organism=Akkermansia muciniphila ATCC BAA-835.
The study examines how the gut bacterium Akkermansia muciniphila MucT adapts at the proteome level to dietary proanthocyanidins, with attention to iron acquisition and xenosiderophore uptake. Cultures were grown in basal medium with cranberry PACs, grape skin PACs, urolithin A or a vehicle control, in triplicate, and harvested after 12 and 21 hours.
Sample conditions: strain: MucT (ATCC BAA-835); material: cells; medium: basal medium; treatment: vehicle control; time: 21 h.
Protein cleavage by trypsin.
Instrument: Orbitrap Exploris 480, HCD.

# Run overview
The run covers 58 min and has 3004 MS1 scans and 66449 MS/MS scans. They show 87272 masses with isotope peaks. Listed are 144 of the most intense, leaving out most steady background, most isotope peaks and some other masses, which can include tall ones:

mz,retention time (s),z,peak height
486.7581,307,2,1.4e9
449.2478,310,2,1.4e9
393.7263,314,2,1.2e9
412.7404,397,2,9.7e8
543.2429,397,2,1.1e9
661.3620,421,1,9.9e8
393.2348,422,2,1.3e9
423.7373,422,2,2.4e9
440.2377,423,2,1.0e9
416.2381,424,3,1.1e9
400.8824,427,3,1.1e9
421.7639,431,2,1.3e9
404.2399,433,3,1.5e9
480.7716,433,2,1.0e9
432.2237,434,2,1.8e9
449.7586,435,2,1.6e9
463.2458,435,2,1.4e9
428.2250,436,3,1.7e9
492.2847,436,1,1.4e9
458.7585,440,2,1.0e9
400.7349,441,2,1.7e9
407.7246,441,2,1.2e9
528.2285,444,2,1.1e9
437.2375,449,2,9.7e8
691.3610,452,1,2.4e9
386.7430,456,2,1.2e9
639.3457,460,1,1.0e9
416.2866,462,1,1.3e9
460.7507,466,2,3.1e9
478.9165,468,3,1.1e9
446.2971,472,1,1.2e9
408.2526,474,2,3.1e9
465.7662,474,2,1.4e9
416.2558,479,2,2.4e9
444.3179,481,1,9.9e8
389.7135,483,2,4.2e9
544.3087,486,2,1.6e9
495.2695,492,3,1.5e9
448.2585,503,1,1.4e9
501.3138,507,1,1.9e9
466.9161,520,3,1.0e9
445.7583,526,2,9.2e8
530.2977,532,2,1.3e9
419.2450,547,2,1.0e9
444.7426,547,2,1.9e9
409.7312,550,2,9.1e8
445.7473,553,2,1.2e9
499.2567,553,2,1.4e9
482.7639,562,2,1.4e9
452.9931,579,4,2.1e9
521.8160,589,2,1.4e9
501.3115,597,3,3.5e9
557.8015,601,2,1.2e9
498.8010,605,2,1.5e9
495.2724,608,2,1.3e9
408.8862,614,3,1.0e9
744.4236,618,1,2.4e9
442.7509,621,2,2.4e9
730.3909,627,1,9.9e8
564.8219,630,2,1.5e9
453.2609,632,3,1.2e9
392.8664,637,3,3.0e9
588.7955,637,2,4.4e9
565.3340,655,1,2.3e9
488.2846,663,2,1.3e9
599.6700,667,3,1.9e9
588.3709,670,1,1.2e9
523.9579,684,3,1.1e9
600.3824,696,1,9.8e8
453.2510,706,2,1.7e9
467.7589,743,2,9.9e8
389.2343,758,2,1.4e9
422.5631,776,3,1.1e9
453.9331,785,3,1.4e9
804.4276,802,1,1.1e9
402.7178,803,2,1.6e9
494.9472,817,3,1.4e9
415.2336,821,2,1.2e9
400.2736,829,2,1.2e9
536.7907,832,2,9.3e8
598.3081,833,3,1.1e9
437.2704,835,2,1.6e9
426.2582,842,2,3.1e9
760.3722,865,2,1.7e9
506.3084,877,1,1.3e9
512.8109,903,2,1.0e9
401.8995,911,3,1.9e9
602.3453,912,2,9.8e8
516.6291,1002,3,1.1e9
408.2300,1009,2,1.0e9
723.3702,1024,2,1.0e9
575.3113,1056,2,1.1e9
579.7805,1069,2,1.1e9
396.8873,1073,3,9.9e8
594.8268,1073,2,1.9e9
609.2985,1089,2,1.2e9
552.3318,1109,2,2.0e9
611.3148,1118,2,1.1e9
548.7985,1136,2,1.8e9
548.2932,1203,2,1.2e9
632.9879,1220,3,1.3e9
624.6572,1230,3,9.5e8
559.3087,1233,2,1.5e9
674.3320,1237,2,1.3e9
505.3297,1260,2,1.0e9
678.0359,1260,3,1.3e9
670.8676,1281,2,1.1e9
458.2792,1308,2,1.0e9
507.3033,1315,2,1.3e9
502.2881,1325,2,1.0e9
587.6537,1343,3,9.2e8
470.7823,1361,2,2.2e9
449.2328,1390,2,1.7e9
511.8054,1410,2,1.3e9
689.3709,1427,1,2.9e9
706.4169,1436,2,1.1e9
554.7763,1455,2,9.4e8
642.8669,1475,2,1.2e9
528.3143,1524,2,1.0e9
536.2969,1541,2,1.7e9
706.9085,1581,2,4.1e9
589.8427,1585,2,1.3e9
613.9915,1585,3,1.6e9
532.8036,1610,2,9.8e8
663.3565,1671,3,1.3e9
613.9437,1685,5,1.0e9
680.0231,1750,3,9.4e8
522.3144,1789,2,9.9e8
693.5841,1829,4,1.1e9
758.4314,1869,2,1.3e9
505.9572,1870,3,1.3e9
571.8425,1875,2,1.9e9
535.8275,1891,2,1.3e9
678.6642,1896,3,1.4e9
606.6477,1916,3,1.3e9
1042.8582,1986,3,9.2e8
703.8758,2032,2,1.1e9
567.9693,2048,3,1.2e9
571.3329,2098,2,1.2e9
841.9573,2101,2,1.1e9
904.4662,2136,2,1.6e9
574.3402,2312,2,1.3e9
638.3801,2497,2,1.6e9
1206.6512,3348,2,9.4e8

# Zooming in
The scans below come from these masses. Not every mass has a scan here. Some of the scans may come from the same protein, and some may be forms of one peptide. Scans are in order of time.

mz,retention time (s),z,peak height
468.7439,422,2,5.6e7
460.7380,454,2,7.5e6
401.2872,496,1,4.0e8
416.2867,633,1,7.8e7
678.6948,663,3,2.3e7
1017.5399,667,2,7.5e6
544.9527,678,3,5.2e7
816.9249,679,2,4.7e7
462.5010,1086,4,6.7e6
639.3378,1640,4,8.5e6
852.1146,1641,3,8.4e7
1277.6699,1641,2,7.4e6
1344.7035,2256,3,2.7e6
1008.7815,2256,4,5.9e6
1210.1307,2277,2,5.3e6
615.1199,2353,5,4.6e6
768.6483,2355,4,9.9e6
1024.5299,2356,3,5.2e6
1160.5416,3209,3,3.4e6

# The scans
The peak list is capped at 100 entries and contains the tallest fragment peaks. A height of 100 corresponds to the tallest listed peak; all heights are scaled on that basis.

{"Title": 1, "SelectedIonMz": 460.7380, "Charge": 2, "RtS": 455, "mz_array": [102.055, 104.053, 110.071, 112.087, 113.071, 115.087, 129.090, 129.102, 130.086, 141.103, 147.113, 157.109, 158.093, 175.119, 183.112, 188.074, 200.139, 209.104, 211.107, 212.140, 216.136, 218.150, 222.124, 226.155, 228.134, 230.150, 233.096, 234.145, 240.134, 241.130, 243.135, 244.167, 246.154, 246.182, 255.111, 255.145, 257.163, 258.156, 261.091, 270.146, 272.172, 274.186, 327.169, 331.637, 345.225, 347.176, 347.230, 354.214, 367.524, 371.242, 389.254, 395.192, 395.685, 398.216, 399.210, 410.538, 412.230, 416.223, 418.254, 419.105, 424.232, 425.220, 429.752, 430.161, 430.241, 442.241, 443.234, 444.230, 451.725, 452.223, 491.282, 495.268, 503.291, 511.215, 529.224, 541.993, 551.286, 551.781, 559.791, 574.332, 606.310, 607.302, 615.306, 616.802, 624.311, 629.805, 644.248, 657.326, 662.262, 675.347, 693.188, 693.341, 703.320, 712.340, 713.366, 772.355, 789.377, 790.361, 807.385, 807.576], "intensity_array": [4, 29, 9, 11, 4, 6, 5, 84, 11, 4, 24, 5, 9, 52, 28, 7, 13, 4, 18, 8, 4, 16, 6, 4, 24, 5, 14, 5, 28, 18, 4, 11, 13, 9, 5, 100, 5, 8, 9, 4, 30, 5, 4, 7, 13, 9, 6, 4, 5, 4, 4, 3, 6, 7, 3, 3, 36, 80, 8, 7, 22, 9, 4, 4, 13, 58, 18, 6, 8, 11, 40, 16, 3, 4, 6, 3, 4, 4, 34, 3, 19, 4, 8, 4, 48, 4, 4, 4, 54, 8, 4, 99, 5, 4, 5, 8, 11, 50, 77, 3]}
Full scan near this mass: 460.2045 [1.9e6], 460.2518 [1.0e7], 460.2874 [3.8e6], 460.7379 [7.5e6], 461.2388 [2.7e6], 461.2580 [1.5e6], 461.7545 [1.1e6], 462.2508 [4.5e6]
Putative peptide: LNSDGSTVK
Certainty: 0.99
Fragment assignments: 693.34 is y(7)+, 129.10 is y(1)-H2O+, 807.39 is y(8)+, 790.36 is y(8)-NH3+, 491.28 is y(5)+, 147.11 is y(1)+, 228.13 is b(2)+, 606.31 is y(6)+, 211.11 is b(2)-NH3+, 200.14 is a(2)+, 789.38 is y(8)-H2O+, 452.22 is prec-NH3++, 130.09 is y(1)-NH3+, 246.18 is y(2)+, 347.18 is y(7)++, 347.23 is y(3)+, 395.69 is y(8)-NH3++, 395.19 is y(8)-H2O++

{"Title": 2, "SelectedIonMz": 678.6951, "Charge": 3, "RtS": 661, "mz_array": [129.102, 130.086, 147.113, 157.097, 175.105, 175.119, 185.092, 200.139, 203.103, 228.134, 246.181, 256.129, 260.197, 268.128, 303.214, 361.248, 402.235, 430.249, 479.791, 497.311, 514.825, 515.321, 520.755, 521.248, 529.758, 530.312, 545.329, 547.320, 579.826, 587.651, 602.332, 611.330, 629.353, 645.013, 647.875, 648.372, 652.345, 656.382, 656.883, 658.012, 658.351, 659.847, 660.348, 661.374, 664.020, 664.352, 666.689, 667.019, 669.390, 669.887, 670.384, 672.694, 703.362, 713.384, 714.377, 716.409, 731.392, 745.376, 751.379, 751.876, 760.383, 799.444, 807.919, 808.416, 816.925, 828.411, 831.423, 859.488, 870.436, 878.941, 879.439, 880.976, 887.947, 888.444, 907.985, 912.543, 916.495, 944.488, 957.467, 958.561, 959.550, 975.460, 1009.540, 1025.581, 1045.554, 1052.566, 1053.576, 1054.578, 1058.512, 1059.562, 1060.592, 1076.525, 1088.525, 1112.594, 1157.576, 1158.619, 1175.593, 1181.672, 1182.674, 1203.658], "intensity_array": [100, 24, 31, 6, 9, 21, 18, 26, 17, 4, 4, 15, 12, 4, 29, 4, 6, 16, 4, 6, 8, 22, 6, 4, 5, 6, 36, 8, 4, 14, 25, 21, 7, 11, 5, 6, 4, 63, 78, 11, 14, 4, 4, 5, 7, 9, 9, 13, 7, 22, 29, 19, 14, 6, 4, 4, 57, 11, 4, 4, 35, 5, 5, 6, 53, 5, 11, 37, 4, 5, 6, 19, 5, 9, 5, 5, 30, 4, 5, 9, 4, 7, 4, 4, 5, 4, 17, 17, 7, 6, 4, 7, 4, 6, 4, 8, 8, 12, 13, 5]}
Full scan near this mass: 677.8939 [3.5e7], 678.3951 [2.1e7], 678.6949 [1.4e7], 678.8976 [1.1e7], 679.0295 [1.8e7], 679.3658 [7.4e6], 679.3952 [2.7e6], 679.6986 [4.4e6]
Putative peptide: TTAKLNSDGSTVKGEPSTLK
Certainty: 0.99
Fragment assignments: 129.10 is y(1)-H2O+, 731.39 is y(7)+, 816.93 is y(16)++, 859.49 is y(8)+, 545.33 is y(5)+, 760.38 is y(15)++, 147.11 is y(1)+, 916.50 is y(18)++, 200.14 is internal-AK, 602.33 is y(12)++, 130.09 is y(1)-NH3+, 515.32 is b(5)+, 611.33 is y(18)+++, 672.69 is prec-H2O+++, 880.98 is y(17)++, 185.09 is b(2)-H2O+, 203.10 is b(2)+, 430.25 is y(8)++, 256.13 is b(3)-H2O+, 703.36 is y(14)++, 587.65 is y(17)+++, 260.20 is y(2)+, 831.42 is b(8)+, 745.38 is b(15)++, 645.01 is y(19)+++, 958.56 is y(9)+, 888.44 is b(9)+, 175.11 is a(2)+, 1175.59 is b(12)+, 1076.53 is b(11)+, 1058.51 is b(11)-H2O+, 879.44 is b(18)-NH3++, 808.42 is y(16)-NH3++, 713.38 is y(7)-H2O+, 402.24 is b(4)+, 497.31 is b(5)-H2O+, 530.31 is y(10)++, 887.95 is b(18)++, 957.47 is b(10)-H2O+, 807.92 is y(16)-H2O++, 878.94 is b(18)-H2O++, 1203.66 is y(12)+, 828.41 is b(17)-H2O++, 529.76 is b(11)-H2O++, 907.99 is y(18)-NH3++, 870.44 is b(9)-H2O+, 751.88 is y(15)-NH3++, 652.35 is b(13)++, 660.35 is y(13)++ M+1, 944.49 is b(19)++, 659.85 is y(13)++, 1157.58 is b(12)-H2O+, 751.38 is y(15)-H2O++, 361.25 is y(3)+, 228.13 is internal-LN, 714.38 is y(7)-NH3+

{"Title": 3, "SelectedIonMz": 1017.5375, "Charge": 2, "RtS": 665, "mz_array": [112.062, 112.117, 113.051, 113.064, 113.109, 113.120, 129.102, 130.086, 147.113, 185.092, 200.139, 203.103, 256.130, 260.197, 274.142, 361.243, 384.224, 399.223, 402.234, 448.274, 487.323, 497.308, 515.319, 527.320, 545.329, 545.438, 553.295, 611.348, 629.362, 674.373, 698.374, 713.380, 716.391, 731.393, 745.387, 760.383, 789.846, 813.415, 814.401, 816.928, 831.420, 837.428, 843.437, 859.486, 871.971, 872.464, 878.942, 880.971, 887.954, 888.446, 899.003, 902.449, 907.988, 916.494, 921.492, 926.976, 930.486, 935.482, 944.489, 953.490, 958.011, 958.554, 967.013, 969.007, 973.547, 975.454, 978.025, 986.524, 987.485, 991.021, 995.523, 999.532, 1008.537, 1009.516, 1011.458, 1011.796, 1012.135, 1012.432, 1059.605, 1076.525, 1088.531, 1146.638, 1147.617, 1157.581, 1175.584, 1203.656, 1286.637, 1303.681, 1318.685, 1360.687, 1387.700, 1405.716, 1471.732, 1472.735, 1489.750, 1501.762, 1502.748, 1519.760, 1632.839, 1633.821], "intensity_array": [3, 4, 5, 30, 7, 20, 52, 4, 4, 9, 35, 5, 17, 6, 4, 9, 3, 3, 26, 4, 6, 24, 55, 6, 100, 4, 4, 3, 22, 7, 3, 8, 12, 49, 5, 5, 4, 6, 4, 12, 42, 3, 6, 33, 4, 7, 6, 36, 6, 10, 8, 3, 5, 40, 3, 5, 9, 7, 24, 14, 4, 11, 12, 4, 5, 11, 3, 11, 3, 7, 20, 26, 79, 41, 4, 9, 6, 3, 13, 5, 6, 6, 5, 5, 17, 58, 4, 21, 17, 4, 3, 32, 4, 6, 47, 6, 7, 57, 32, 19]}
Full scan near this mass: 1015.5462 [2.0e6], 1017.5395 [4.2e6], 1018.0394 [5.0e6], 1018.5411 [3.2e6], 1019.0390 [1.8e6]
Same neutral mass as scan 2, at another charge and at about the same time. Shared peaks include scan 2's y(7)+, y(8)+, y(9)+, y(12)+, y(15)++, y(16)++, y(17)++ and y(18)++.
Putative peptide: TTAKLNSDGSTVKGEPSTLK
Certainty: 0.99
Fragment assignments: 545.33 is y(5)+, 1008.54 is prec-H2O++, 1203.66 is y(12)+, 1519.76 is y(15)+, 515.32 is b(5)+, 129.10 is y(1)-H2O+, 731.39 is y(7)+, 1489.75 is b(15)+, 831.42 is b(8)+, 916.49 is y(18)++, 880.97 is y(17)++, 200.14 is internal-AK, 859.49 is y(8)+, 1632.84 is y(16)+, 1405.72 is y(14)+, 402.23 is b(4)+, 944.49 is b(19)++, 497.31 is b(5)-H2O+, 629.36 is b(6)+, 1303.68 is b(13)+, 1318.69 is y(13)+, 1175.58 is b(12)+, 256.13 is b(3)-H2O+, 1059.61 is y(10)+, 716.39 is b(7)+, 816.93 is y(16)++, 967.01 is y(19)++, 958.55 is y(9)+, 888.45 is b(9)+, 361.24 is y(3)+, 185.09 is b(2)-H2O+, 713.38 is y(7)-H2O+, 872.46 is y(17)-NH3++, 674.37 is y(6)+, 935.48 is b(19)-H2O++, 1502.75 is y(15)-NH3+, 887.95 is b(18)++, 1472.74 is b(15)-NH3+, 1146.64 is y(11)+, 260.20 is y(2)+, 878.94 is b(18)-H2O++, 1501.76 is y(15)-H2O+, 487.32 is a(5)+, 813.42 is b(8)-H2O+, 527.32 is y(5)-H2O+, 1157.58 is b(12)-H2O+, 1076.53 is b(11)+, 745.39 is b(15)++, 203.10 is b(2)+, 760.38 is y(15)++, 907.99 is y(18)-NH3++, 1471.73 is b(15)-H2O+, 147.11 is y(1)+, 814.40 is b(8)-NH3+, 958.01 is y(19)-H2O++, 871.97 is y(17)-H2O++, 274.14 is b(3)+, 448.27 is y(4)+, 130.09 is y(1)-NH3+, 399.22 is internal-PSTL, 611.35 is b(6)-H2O+, 384.22 is b(4)-H2O+, 837.43 is b(17)++, 698.37 is b(7)-H2O+, 1387.70 is y(14)-H2O+

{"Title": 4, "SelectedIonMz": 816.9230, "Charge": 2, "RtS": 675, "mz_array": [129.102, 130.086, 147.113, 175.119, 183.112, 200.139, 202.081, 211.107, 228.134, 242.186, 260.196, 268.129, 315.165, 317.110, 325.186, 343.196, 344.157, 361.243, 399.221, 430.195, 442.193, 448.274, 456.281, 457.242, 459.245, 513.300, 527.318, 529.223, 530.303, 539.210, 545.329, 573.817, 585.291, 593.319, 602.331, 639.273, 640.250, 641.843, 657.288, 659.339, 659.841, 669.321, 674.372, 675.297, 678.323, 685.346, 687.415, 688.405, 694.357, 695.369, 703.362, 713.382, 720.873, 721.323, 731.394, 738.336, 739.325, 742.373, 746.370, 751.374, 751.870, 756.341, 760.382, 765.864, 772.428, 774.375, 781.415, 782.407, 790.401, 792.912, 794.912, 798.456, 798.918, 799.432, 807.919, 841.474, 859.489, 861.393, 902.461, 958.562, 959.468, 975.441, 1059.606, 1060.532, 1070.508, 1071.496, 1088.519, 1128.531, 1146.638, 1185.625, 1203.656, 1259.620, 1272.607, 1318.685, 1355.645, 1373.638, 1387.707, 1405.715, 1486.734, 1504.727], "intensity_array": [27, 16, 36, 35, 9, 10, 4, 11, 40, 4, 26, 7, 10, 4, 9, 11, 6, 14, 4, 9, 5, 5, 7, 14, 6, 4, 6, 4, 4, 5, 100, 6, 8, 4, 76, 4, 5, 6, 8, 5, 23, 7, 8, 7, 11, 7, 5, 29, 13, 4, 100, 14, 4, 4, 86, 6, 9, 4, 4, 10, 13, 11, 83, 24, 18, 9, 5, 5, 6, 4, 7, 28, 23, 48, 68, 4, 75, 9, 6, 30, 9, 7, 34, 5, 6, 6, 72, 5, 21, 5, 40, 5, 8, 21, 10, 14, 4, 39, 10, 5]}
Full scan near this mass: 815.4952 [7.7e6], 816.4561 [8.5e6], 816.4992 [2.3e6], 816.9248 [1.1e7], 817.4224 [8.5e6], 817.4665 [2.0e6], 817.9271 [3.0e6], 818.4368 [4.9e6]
Relative to scan 3, this peptide measures about 401.23 Da lighter. Shared peaks include that scan's y(8)+, y(9)+, y(10)+, y(11)+, y(12)+, y(13)+, y(14)+ and y(15)++. Moved by the same mass: scan 3's b(6)+ to 228.13 (b(2)+ here), b(7)+ to 315.17 (b(3)+ here), b(8)+ to 430.20 (b(4)+ here), b(11)+ to 675.30 (b(7)+ here), b(13)+ to 902.46 (b(9)+ here).
Putative peptide: LNSDGSTVKGEPSTLK
Certainty: 0.99
Fragment assignments: 545.33 is y(5)+, 703.36 is y(14)++, 731.39 is y(7)+, 760.38 is y(15)++, 602.33 is y(12)++, 859.49 is y(8)+, 1088.52 is b(11)+, 807.92 is prec-H2O++, 228.13 is b(2)+, 1203.66 is y(12)+, 1405.72 is y(14)+, 147.11 is y(1)+, 1059.61 is y(10)+, 958.56 is y(9)+, 129.10 is y(1)-H2O+, 260.20 is y(2)+, 659.84 is y(13)++, 1146.64 is y(11)+, 1318.69 is y(13)+, 130.09 is y(1)-NH3+, 361.24 is y(3)+, 1373.64 is b(14)+, 713.38 is y(7)-H2O+, 694.36 is y(14)-H2O++, 751.87 is y(15)-NH3++, 678.32 is b(14)-H2O++, 211.11 is b(2)-NH3+, 756.34 is b(8)-H2O+, 1355.65 is b(14)-H2O+, 751.37 is y(15)-H2O++, 200.14 is a(2)+, 1486.73 is b(15)+, 315.17 is b(3)+, 430.20 is b(4)+, 959.47 is b(10)+, 657.29 is b(7)-H2O+, 1272.61 is b(13)+, 674.37 is y(6)+, 675.30 is b(7)+, 573.82 is y(11)++, 527.32 is y(5)-H2O+, 902.46 is b(9)+, 1071.50 is b(11)-NH3+, 1070.51 is b(11)-H2O+, 448.27 is y(4)+, 1060.53 is a(11)+, 202.08 is internal-NS, 841.47 is y(8)-H2O+, 593.32 is y(12)-H2O++, 317.11 is internal-NSD, 1387.71 is y(14)-H2O+, 399.22 is internal-PSTL, 242.19 is y(2)-H2O+, 530.30 is y(10)++

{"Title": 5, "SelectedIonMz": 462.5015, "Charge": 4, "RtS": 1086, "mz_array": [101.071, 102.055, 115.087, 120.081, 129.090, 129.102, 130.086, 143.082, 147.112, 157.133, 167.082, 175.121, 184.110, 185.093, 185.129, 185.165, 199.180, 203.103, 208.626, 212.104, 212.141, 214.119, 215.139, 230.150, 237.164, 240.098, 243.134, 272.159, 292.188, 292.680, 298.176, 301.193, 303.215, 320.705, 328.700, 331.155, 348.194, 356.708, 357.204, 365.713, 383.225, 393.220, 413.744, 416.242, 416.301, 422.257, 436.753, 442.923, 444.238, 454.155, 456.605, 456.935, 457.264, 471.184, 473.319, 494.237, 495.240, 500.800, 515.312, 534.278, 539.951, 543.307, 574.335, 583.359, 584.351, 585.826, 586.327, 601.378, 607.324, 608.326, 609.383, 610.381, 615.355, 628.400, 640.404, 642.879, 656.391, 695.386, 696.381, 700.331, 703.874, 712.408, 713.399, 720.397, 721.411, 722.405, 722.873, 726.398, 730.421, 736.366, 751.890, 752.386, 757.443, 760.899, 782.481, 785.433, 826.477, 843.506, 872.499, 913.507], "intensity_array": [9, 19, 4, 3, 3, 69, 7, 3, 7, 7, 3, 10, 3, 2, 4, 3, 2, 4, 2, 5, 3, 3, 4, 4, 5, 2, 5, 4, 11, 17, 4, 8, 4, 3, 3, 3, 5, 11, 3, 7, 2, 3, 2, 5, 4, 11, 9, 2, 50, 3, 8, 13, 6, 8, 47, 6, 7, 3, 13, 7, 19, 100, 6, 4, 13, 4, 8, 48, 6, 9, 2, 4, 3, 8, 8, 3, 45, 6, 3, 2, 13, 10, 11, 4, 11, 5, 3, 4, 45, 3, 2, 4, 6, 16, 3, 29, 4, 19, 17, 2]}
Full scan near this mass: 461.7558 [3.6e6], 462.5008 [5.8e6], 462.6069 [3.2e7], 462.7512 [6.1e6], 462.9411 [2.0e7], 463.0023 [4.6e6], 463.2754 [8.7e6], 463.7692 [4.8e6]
Putative peptide: TKPNSGDFKPDRFPLK
Certainty: 0.90
Fragment assignments: 129.10 is y(1)-H2O+, 539.95 is y(14)+++, 872.50 is y(7)+, 760.90 is y(13)++, 703.87 is y(12)++, 436.75 is y(7)++, 147.11 is y(1)+, 130.09 is y(1)-NH3+, 574.34 is y(9)++, 230.15 is b(2)+, 752.39 is y(13)-NH3++, 120.08 is F immonium, 212.14 is b(2)-H2O+, 500.80 is y(8)++, 751.89 is y(13)-H2O++, 700.33 is b(7)+, 383.23 is y(9)+++
Probable second peptide in the scan: RACIVLEQGLKR, 3+, precursor 462.61. Ions: 303.22 is y(2)+, 331.16 is b(3)+, 416.30 is y(3)+, 444.24 is b(4)+, 473.32 is y(4)+, 543.31 is b(5)+, 601.38 is y(5)+, 656.39 is b(6)+, 730.42 is y(6)+, 785.43 is b(7)+, 843.51 is y(7)+

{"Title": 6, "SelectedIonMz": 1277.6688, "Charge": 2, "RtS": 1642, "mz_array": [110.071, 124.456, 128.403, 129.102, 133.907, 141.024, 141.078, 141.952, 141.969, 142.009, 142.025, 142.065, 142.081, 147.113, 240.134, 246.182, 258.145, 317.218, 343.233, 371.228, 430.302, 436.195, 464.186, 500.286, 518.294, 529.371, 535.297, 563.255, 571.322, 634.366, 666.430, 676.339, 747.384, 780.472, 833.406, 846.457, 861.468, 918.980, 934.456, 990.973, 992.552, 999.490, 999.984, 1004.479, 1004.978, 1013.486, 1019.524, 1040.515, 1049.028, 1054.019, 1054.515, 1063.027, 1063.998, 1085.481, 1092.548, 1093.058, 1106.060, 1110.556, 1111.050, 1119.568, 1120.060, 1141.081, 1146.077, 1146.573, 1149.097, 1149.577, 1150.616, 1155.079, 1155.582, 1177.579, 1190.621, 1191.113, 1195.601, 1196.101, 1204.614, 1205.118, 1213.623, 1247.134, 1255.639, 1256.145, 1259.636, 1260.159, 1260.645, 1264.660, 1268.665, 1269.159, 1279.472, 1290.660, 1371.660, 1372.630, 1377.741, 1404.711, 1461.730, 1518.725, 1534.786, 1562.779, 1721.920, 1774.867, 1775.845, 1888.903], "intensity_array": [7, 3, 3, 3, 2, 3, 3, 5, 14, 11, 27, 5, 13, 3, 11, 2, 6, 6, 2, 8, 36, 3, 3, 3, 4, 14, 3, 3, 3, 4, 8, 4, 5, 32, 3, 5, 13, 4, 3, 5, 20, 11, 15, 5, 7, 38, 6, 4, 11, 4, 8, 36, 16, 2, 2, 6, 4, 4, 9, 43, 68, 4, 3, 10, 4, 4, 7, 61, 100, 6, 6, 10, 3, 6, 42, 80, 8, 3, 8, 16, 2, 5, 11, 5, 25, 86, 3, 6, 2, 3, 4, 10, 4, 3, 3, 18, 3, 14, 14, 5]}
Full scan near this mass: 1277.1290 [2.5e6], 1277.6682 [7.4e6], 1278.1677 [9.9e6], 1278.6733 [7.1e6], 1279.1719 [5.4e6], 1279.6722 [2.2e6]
Putative peptide: ASVIFAEDTSRLNGTPDNHVLAVK
Certainty: 0.99
Fragment assignments: 1155.58 is b(22)++ M+1, 1269.16 is prec-NH3++, 1205.12 is b(23)++ M+1, 1155.08 is b(22)++, 1119.57 is b(21)++, 1204.61 is b(23)++, 1013.49 is b(19)++, 1063.03 is b(20)++, 430.30 is y(4)+, 780.47 is y(7)+, 1268.67 is prec-H2O++, 992.55 is y(9)+, 1562.78 is b(15)+, 529.37 is y(5)+, 1774.87 is b(17)+, 861.47 is y(16)++, 240.13 is b(3)-H2O+, 1404.71 is b(13)+, 1146.57 is b(22)-NH3++, 1111.05 is b(21)-NH3++, 371.23 is b(4)+, 1054.52 is b(20)-NH3++, 666.43 is y(6)+, 110.07 is H immonium, 1150.62 is y(11)+, 1004.98 is b(19)-NH3++, 1177.58 is b(11)+, 258.15 is b(3)+, 317.22 is y(3)+, 1196.10 is b(23)-NH3++, 1093.06 is y(20)++ M+1, 1290.66 is b(12)+, 1004.48 is b(19)-H2O++, 1264.66 is y(12)+, 1888.90 is b(18)+, 918.98 is y(17)++, 676.34 is internal-PDNHVL, 1054.02 is b(20)-H2O++, 1461.73 is b(14)+, 1110.56 is b(21)-H2O++, 1149.10 is y(21)++, 518.29 is b(5)+, 1377.74 is y(13)+, 464.19 is internal-PDNH, 1721.92 is y(16)+, 147.11 is y(1)+, 833.41 is b(8)+, 934.46 is b(9)+, 1146.08 is b(22)-H2O++, 500.29 is b(5)-H2O+, 563.26 is internal-PDNHV, 571.32 is b(6)-H2O+, 1195.60 is b(23)-H2O++, 129.10 is y(1)-H2O+, 1534.79 is a(15)+, 1092.55 is y(20)++, 246.18 is y(2)+, 343.23 is a(4)+

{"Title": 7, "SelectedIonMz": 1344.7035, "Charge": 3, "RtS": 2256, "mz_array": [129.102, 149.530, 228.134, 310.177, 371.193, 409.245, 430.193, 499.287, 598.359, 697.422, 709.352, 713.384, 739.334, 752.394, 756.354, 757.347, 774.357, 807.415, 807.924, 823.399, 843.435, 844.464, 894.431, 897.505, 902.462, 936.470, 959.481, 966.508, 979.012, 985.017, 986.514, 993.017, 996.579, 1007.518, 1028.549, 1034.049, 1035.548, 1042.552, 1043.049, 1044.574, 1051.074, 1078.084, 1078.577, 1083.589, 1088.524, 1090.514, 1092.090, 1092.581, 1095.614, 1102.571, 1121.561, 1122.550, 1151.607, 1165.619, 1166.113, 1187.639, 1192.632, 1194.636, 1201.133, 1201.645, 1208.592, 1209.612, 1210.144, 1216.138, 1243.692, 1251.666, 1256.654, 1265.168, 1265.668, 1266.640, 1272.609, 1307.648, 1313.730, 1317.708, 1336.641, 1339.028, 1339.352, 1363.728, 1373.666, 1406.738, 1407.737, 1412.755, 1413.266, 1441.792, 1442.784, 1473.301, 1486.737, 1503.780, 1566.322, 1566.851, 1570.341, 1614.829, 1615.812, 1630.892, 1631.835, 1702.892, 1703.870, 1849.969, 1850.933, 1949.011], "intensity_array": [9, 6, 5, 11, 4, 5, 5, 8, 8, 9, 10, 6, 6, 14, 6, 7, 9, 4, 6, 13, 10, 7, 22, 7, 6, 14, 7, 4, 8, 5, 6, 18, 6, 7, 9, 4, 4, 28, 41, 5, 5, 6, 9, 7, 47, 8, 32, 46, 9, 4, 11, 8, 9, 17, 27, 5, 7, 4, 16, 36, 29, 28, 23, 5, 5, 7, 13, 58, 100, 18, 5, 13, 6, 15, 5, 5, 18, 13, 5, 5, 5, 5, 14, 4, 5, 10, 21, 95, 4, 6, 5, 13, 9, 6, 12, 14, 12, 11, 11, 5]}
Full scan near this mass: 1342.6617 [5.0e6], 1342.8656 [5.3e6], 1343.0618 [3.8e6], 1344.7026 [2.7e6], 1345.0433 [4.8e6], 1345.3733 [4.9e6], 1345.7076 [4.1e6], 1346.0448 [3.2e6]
Relative to scan 4, the neutral mass is about 2399.26 Da heavier. Recurring here: that scan's b(2)+, b(4)+, b(9)+, b(10)+, b(11)+, b(13)+, b(14)+ and b(15)+.
Putative peptide: LNSDGSTVKGEPSTLKAGEIVVFAQPVVSNIANGNEVYK
Certainty: 0.99
Fragment assignments: 1265.67 is b(25)++ M+1, 1503.78 is y(14)+, 1265.17 is b(25)++, 1088.52 is b(11)+, 1043.05 is b(21)++ M+1, 1201.65 is b(24)++ M+1, 1092.09 is b(22)++, 1208.59 is y(11)+, 1042.55 is b(21)++, 1166.11 is b(23)++ M+1, 894.43 is y(8)+, 1486.74 is b(15)+, 1339.35 is prec-NH3+++ M+1, 993.02 is b(20)++, 1165.62 is b(23)++, 1201.13 is b(24)++, 1702.89 is y(16)+, 752.39 is y(14)++, 1413.27 is b(28)++ M+1, 936.47 is b(19)++, 1307.65 is y(12)+, 1614.83 is b(16)+, 823.40 is y(7)+, 1256.65 is b(25)-NH3++, 1631.84 is y(15)+, 1121.56 is y(10)+, 1850.93 is y(36)-NH3++, 1849.97 is y(17)+, 310.18 is y(2)+, 843.44 is b(17)++, 709.35 is y(6)+, 129.10 is y(1)-H2O+, 774.36 is b(8)+, 598.36 is internal-PSTLKA, 757.35 is b(8)-NH3+, 959.48 is b(10)+, 1007.52 is y(9)+, 1192.63 is b(24)-NH3++, 902.46 is b(9)+, 756.35 is b(8)-H2O+, 807.92 is b(16)++, 1949.01 is y(18)+, 1412.76 is b(28)++, 1407.74 is y(13)+ M+1, 228.13 is b(2)+, 1339.03 is prec-NH3+++, 430.19 is b(4)+, 1373.67 is b(14)+, 1272.61 is b(13)+, 1406.74 is y(13)+, 409.25 is y(3)+, 966.51 is y(18)-NH3++, 807.42 is y(15)-H2O++, 1034.05 is b(21)-NH3++, 371.19 is internal-AGEI

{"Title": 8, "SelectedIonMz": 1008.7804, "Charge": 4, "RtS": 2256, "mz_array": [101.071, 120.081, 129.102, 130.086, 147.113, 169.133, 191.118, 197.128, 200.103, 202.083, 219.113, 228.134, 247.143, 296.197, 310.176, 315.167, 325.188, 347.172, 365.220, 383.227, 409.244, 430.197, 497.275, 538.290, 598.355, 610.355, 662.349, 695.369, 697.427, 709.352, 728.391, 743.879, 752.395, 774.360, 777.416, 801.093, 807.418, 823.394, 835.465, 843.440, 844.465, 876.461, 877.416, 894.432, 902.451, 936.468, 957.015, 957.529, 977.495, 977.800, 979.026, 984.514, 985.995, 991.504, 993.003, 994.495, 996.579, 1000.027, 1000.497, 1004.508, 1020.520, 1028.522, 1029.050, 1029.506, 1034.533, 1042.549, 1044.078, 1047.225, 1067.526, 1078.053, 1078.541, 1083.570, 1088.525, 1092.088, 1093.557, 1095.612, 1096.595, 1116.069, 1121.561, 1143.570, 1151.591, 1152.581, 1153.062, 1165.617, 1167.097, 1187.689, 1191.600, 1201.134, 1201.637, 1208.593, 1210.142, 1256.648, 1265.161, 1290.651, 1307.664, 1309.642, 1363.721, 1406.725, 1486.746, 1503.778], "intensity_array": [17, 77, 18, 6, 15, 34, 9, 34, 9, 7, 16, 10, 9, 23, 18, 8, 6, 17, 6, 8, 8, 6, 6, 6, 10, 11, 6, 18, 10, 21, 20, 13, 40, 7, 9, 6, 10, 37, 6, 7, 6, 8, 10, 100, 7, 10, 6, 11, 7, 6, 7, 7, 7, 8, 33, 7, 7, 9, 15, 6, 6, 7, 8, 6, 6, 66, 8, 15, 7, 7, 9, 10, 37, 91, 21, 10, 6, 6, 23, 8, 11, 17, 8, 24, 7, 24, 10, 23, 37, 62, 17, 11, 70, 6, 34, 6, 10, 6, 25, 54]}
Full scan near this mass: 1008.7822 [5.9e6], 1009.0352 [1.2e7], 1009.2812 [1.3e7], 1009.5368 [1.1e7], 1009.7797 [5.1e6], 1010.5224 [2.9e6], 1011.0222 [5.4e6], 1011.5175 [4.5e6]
The same neutral mass as scan 7, in a different charge state and at about the same time. Shared peaks include scan 7's y(7)+, y(8)+, y(10)+, y(11)+, y(12)+, y(13)+, y(14)+ and y(14)++.
Putative peptide: LNSDGSTVKGEPSTLKAGEIVVFAQPVVSNIANGNEVYK
Certainty: 0.99
Fragment assignments: 894.43 is y(8)+, 1092.09 is b(22)++, 120.08 is F immonium, 1265.16 is b(25)++, 1042.55 is b(21)++, 1208.59 is y(11)+, 1503.78 is y(14)+, 752.40 is y(14)++, 1088.53 is b(11)+, 1201.64 is y(35)+++, 823.39 is y(7)+, 197.13 is internal-PV, 169.13 is internal-PV-CO, 1307.66 is y(12)+, 993.00 is b(20)++, 1486.75 is b(15)+, 1165.62 is b(23)++, 1121.56 is y(10)+, 296.20 is internal-PVV, 1201.13 is b(24)++, 709.35 is y(6)+, 728.39 is b(22)+++, 695.37 is b(21)+++, 129.10 is y(1)-H2O+, 310.18 is y(2)+, 101.07 is Q immonium, 347.17 is internal-FAQ, 219.11 is internal-FA, 147.11 is y(1)+, 743.88 is b(15)++, 610.36 is internal-PVVSNI, 1256.65 is b(25)-NH3++, 228.13 is b(2)+, 1083.57 is b(22)-NH3++, 807.42 is y(15)-H2O++, 936.47 is b(19)++, 598.36 is internal-PSTLKA, 877.42 is y(8)-NH3+, 200.10 is internal-AQ, 191.12 is internal-FA-CO, 777.42 is b(23)+++, 247.14 is internal-VF, 409.24 is y(3)+, 383.23 is internal-PVVS, 315.17 is b(3)+, 774.36 is b(8)+, 902.45 is b(9)+, 984.51 is b(20)-NH3++, 843.44 is b(17)++, 202.08 is internal-NS, 662.35 is b(20)+++, 497.28 is internal-PVVSN, 538.29 is y(4)+, 801.09 is b(24)+++, 1290.65 is y(12)-NH3+, 130.09 is y(1)-NH3+, 430.20 is b(4)+, 325.19 is internal-QPV, 1406.73 is y(13)+

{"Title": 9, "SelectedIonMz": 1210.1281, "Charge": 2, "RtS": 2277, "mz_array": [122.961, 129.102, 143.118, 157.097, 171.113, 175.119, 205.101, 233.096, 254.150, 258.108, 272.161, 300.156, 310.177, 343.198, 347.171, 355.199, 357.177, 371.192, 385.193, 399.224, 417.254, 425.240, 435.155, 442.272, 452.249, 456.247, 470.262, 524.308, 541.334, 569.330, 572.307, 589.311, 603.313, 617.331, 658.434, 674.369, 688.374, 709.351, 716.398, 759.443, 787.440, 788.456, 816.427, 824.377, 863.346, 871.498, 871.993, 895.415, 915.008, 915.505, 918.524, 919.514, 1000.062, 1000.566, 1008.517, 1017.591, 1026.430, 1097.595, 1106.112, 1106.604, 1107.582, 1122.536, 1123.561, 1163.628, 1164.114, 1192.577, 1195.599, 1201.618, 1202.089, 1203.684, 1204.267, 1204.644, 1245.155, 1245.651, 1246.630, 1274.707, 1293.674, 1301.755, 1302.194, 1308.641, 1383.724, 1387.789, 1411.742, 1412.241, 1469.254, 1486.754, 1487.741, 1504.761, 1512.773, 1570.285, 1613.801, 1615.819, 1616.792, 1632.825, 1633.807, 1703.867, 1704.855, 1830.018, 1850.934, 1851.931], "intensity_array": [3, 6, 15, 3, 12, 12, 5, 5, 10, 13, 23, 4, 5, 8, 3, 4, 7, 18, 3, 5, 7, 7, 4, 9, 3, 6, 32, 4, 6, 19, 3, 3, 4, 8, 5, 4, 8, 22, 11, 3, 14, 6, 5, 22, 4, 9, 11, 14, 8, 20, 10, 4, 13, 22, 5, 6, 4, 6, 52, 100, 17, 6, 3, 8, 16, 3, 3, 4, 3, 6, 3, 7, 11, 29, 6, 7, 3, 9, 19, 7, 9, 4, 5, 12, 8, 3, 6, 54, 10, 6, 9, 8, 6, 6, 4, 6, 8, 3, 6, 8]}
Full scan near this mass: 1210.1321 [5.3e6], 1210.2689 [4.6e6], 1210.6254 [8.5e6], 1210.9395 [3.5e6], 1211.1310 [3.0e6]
Putative peptide: AGEIVVFAQPVVSNIAN(+0.98)GNEVYK
Certainty: 0.99
Fragment assignments: 1504.76 is y(14)+, 470.26 is b(5)+, 709.35 is y(6)+, 824.38 is y(7)+, 915.51 is b(9)+, 569.33 is b(6)+, 371.19 is b(4)+, 895.42 is y(8)+, 787.44 is b(8)+, 258.11 is b(3)+, 716.40 is b(7)+, 343.20 is a(4)+, 1851.93 is y(17)+ M+1, 1615.82 is y(15)-NH3+, 357.18 is internal-IAN(+0.98)G, 1308.64 is y(12)+, 1850.93 is y(17)+, 1703.87 is y(16)+, 541.33 is a(6)+, 129.10 is y(1)-H2O+, 1122.54 is y(10)+, 1632.83 is y(15)+, 1487.74 is y(14)-NH3+, 310.18 is y(2)+, 399.22 is internal-GEIV, 1411.74 is b(14)+, 1201.62 is prec-NH3++, 300.16 is internal-GEI, 452.25 is b(5)-H2O+, 759.44 is a(8)+, 347.17 is internal-FAQ, 1486.75 is y(14)-H2O+

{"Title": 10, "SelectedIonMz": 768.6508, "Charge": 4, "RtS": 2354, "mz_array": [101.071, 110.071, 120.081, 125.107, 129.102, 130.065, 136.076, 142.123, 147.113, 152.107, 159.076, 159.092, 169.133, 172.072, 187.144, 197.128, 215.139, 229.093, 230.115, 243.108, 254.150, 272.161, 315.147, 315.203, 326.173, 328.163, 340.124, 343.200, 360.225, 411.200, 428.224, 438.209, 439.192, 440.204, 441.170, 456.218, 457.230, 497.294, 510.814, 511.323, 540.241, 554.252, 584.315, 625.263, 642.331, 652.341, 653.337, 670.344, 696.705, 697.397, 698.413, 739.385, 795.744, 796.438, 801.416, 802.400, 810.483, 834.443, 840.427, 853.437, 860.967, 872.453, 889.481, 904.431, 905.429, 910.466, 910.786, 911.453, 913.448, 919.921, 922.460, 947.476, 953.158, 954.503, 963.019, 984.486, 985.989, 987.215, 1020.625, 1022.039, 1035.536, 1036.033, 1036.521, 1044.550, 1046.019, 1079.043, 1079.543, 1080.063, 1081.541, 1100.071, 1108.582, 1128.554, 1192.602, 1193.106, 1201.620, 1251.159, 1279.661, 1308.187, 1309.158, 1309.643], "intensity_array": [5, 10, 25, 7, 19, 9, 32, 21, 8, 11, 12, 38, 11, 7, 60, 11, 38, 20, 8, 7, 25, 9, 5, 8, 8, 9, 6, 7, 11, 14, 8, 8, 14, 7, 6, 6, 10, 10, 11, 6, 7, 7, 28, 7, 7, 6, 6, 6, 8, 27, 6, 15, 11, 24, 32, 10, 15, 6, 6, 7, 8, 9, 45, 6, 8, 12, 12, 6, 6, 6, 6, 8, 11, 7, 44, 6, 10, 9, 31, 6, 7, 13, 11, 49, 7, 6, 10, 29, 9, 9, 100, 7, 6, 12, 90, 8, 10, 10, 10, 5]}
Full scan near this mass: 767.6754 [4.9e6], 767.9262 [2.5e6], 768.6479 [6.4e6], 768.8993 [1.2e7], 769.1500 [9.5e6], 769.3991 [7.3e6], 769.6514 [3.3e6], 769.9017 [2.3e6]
Putative peptide: LTGANGGVWGAYFGEHRFMPLLLSHNVK
Certainty: 0.99
Fragment assignments: 1108.58 is y(19)++, 1201.62 is y(20)++, 187.14 is a(2)+, 1044.55 is y(17)++, 889.48 is y(15)++, 963.02 is y(16)++, 215.14 is b(2)+, 159.09 is W immonium, 136.08 is Y immonium, 801.42 is y(20)+++, 1020.63 is y(9)+, 1080.06 is y(18)++, 584.32 is y(5)+, 697.40 is y(6)+, 120.08 is F immonium, 254.15 is b(3)-H2O+, 796.44 is y(13)++, 229.09 is internal-NGG, 129.10 is y(1)-H2O+, 810.48 is y(7)+, 739.39 is y(19)+++, 1036.03 is y(17)-NH3++, 159.08 is internal-TG, 910.47 is y(24)+++, 1193.11 is y(20)-NH3++, 510.81 is y(9)++, 953.16 is y(26)+++, 197.13 is b(2)-H2O+, 360.23 is y(3)+, 110.07 is H immonium, 1279.66 is y(22)++, 1308.19 is y(23)++, 328.16 is internal-NGGV, 1100.07 is y(19)-NH3++, 272.16 is b(3)+, 872.45 is y(23)+++, 1251.16 is y(21)++, 860.97 is y(14)++, 438.21 is internal-SHNV, 696.71 is y(17)+++, 147.11 is y(1)+, 230.12 is internal-TGA, 315.20 is a(4)+, 172.07 is internal-NG, 343.20 is b(4)+, 554.25 is b(7)-NH3+, 853.44 is y(22)+++, 1035.54 is y(17)-H2O++, 954.50 is y(16)-NH3++, 243.11 is internal-GAN, 670.34 is b(8)+, 652.34 is b(8)-H2O+, 1192.60 is y(20)-H2O++, 984.49 is b(11)+, 834.44 is y(21)+++, 653.34 is b(8)-NH3+, 913.45 is b(10)+, 315.15 is internal-WGA

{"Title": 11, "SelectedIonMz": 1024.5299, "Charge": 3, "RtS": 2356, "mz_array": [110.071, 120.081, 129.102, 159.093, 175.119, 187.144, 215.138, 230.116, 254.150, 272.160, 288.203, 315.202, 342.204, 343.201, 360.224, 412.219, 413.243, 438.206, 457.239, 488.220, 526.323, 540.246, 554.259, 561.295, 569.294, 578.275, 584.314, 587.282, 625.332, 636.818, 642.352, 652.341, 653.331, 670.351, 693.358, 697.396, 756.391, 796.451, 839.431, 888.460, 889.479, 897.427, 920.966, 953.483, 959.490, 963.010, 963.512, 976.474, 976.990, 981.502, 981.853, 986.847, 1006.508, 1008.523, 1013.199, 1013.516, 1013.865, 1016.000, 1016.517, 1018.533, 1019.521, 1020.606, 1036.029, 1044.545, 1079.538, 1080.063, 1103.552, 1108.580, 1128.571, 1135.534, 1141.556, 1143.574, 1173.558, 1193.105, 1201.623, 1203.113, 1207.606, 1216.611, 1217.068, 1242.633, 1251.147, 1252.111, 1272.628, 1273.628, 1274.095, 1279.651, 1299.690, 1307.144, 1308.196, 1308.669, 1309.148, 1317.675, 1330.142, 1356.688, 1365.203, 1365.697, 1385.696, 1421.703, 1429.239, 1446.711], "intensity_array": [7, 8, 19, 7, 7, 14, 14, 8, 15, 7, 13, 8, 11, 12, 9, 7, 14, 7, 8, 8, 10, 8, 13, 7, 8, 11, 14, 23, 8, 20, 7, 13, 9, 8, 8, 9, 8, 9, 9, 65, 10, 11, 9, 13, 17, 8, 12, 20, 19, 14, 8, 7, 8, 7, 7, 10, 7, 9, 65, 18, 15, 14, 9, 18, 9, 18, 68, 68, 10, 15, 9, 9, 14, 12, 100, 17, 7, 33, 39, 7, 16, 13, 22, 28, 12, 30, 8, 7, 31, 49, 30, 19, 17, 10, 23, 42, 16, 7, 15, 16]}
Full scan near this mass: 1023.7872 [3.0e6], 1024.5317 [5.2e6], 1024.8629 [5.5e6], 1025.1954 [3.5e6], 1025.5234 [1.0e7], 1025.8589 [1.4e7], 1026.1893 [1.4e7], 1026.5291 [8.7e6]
Same neutral mass as scan 10, in a different charge state and at about the same time. Recurring here: that scan's y(16)++, y(17)++, y(18)++, y(19)++, y(20)++, y(21)++, y(22)++ and y(23)++.
Putative peptide: LTGANGGVWGAYFGEHRFMPLLLSHNVK
Certainty: 0.99
Fragment assignments: 1201.62 is y(20)++, 1108.58 is y(19)++, 1365.70 is y(24)++ M+1, 1308.20 is y(23)++, 1279.65 is y(22)++, 1365.20 is y(24)++, 129.10 is y(1)-H2O+, 1080.06 is y(18)++, 1018.53 is prec-H2O+++, 1044.55 is y(17)++, 1251.15 is y(21)++, 1429.24 is y(26)++, 254.15 is b(3)-H2O+, 215.14 is b(2)+, 187.14 is a(2)+, 584.31 is y(5)+, 1020.61 is y(9)+, 652.34 is b(8)-H2O+, 554.26 is b(7)-NH3+, 963.51 is y(16)++ M+1, 343.20 is b(4)+, 1193.11 is y(20)-NH3++, 889.48 is y(15)++, 1356.69 is b(25)++, 653.33 is b(8)-NH3+, 1036.03 is y(17)-NH3++, 796.45 is y(13)++, 360.22 is y(3)+, 697.40 is y(6)+, 230.12 is internal-TGA, 120.08 is F immonium, 670.35 is b(8)+, 315.20 is a(4)+, 963.01 is y(16)++, 457.24 is b(5)+, 272.16 is b(3)+, 110.07 is H immonium, 642.35 is a(8)+, 1242.63 is y(21)-NH3++, 438.21 is internal-SHNV, 159.09 is W immonium

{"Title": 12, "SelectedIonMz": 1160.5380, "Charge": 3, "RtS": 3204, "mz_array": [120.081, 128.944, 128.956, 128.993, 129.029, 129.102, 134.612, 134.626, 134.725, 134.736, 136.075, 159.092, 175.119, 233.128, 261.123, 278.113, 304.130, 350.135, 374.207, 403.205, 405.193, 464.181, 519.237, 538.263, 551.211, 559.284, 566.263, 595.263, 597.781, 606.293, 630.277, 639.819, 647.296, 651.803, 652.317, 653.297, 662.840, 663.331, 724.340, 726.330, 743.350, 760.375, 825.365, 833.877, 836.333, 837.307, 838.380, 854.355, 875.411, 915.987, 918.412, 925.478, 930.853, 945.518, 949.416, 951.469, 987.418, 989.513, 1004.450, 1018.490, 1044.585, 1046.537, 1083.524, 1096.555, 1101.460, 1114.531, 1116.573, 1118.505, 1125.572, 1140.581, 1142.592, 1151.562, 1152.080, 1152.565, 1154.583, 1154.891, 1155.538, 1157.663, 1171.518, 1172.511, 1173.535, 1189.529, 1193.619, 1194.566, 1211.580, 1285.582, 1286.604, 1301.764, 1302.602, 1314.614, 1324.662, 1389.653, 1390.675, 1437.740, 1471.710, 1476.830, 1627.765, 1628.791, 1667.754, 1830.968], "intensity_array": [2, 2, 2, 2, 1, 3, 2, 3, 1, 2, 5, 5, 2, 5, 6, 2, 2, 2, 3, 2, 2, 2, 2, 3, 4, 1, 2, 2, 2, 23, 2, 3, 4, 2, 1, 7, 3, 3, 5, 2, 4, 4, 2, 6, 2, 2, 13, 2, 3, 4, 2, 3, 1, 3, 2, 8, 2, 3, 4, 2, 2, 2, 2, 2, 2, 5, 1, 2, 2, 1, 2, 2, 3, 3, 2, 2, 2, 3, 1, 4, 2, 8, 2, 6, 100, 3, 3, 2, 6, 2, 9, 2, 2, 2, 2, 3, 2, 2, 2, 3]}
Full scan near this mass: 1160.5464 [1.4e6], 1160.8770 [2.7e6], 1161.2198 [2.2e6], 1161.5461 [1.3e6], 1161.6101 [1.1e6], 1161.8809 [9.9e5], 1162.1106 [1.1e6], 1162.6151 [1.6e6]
Putative peptide: FAWNQLDENALSNYGESCLIPYLNASYNNR
Certainty: 0.99
Fragment assignments: 1211.58 is y(10)+, 606.29 is y(10)++, 838.38 is y(7)+, 1324.66 is y(11)+, 1189.53 is b(10)+, 951.47 is y(8)+, 653.30 is y(5)+, 261.12 is internal-PY, 1194.57 is y(10)-NH3+, 1302.60 is b(11)+, 233.13 is internal-PY-CO, 724.34 is y(6)+, 1114.53 is y(9)+, 159.09 is W immonium, 136.08 is Y immonium, 760.38 is b(6)+, 647.30 is b(5)+, 1172.51 is b(10)-NH3+, 743.35 is b(6)-NH3+, 1004.45 is b(8)+, 875.41 is b(7)+, 1285.58 is b(11)-NH3+, 662.84 is y(11)++, 374.21 is internal-IPY, 1118.51 is b(9)+, 630.28 is b(5)-NH3+, 175.12 is y(1)+, 405.19 is b(3)+, 519.24 is b(4)+, 566.26 is y(4)+, 350.14 is internal-YGE, 120.08 is F immonium, 1437.74 is y(12)+, 987.42 is b(8)-NH3+, 597.78 is y(10)-NH3++, 1101.46 is b(9)-NH3+, 1389.65 is b(12)+, 403.21 is y(3)+, 278.11 is internal-NY, 1627.77 is y(14)+, 464.18 is internal-NYGE, 304.13 is internal-SCL, 1171.52 is b(10)-H2O+, 559.28 is internal-PYLNA

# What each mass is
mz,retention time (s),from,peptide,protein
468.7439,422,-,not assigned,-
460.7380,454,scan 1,LNSDGSTVK,Verru_Chthon cassette protein A (B2ULX2)
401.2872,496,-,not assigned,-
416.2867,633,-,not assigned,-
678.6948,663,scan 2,TTAKLNSDGSTVKGEPSTLK,Verru_Chthon cassette protein A (B2ULX2)
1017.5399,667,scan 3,TTAKLNSDGSTVKGEPSTLK,Verru_Chthon cassette protein A (B2ULX2)
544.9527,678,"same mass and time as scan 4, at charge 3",LNSDGSTVKGEPSTLK,Verru_Chthon cassette protein A (B2ULX2)
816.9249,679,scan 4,LNSDGSTVKGEPSTLK,Verru_Chthon cassette protein A (B2ULX2)
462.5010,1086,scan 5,TKPNSGDFKPDRFPLK,Verru_Chthon cassette protein A (B2ULX2)
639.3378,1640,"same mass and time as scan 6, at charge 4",ASVIFAEDTSRLNGTPDNHVLAVK,Verru_Chthon cassette protein A (B2ULX2)
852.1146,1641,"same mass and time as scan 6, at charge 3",ASVIFAEDTSRLNGTPDNHVLAVK,Verru_Chthon cassette protein A (B2ULX2)
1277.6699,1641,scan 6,ASVIFAEDTSRLNGTPDNHVLAVK,Verru_Chthon cassette protein A (B2ULX2)
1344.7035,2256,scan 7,LNSDGSTVKGEPSTLKAGEIVVFAQPVVSNIANGNEVYK,Verru_Chthon cassette protein A (B2ULX2)
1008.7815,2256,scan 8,LNSDGSTVKGEPSTLKAGEIVVFAQPVVSNIANGNEVYK,Verru_Chthon cassette protein A (B2ULX2)
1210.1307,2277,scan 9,AGEIVVFAQPVVSNIAN(+0.98)GNEVYK,Verru_Chthon cassette protein A (B2ULX2)
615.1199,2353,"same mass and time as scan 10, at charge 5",LTGANGGVWGAYFGEHRFMPLLLSHNVK,Verru_Chthon cassette protein A (B2ULX2)
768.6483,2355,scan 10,LTGANGGVWGAYFGEHRFMPLLLSHNVK,Verru_Chthon cassette protein A (B2ULX2)
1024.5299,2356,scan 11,LTGANGGVWGAYFGEHRFMPLLLSHNVK,Verru_Chthon cassette protein A (B2ULX2)
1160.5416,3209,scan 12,FAWNQLDENALSNYGESCLIPYLNASYNNR,Verru_Chthon cassette protein A (B2ULX2)

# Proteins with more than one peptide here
- Scans 1, 2, 3, 4, 5, 6, 7, 8, 9, 10, 11 and 12: 9 peptides of Verru_Chthon cassette protein A (Amuc_0172, B2ULX2). These scans cover residues 475-532, 543-601 and 640-663 of its 1299 residues.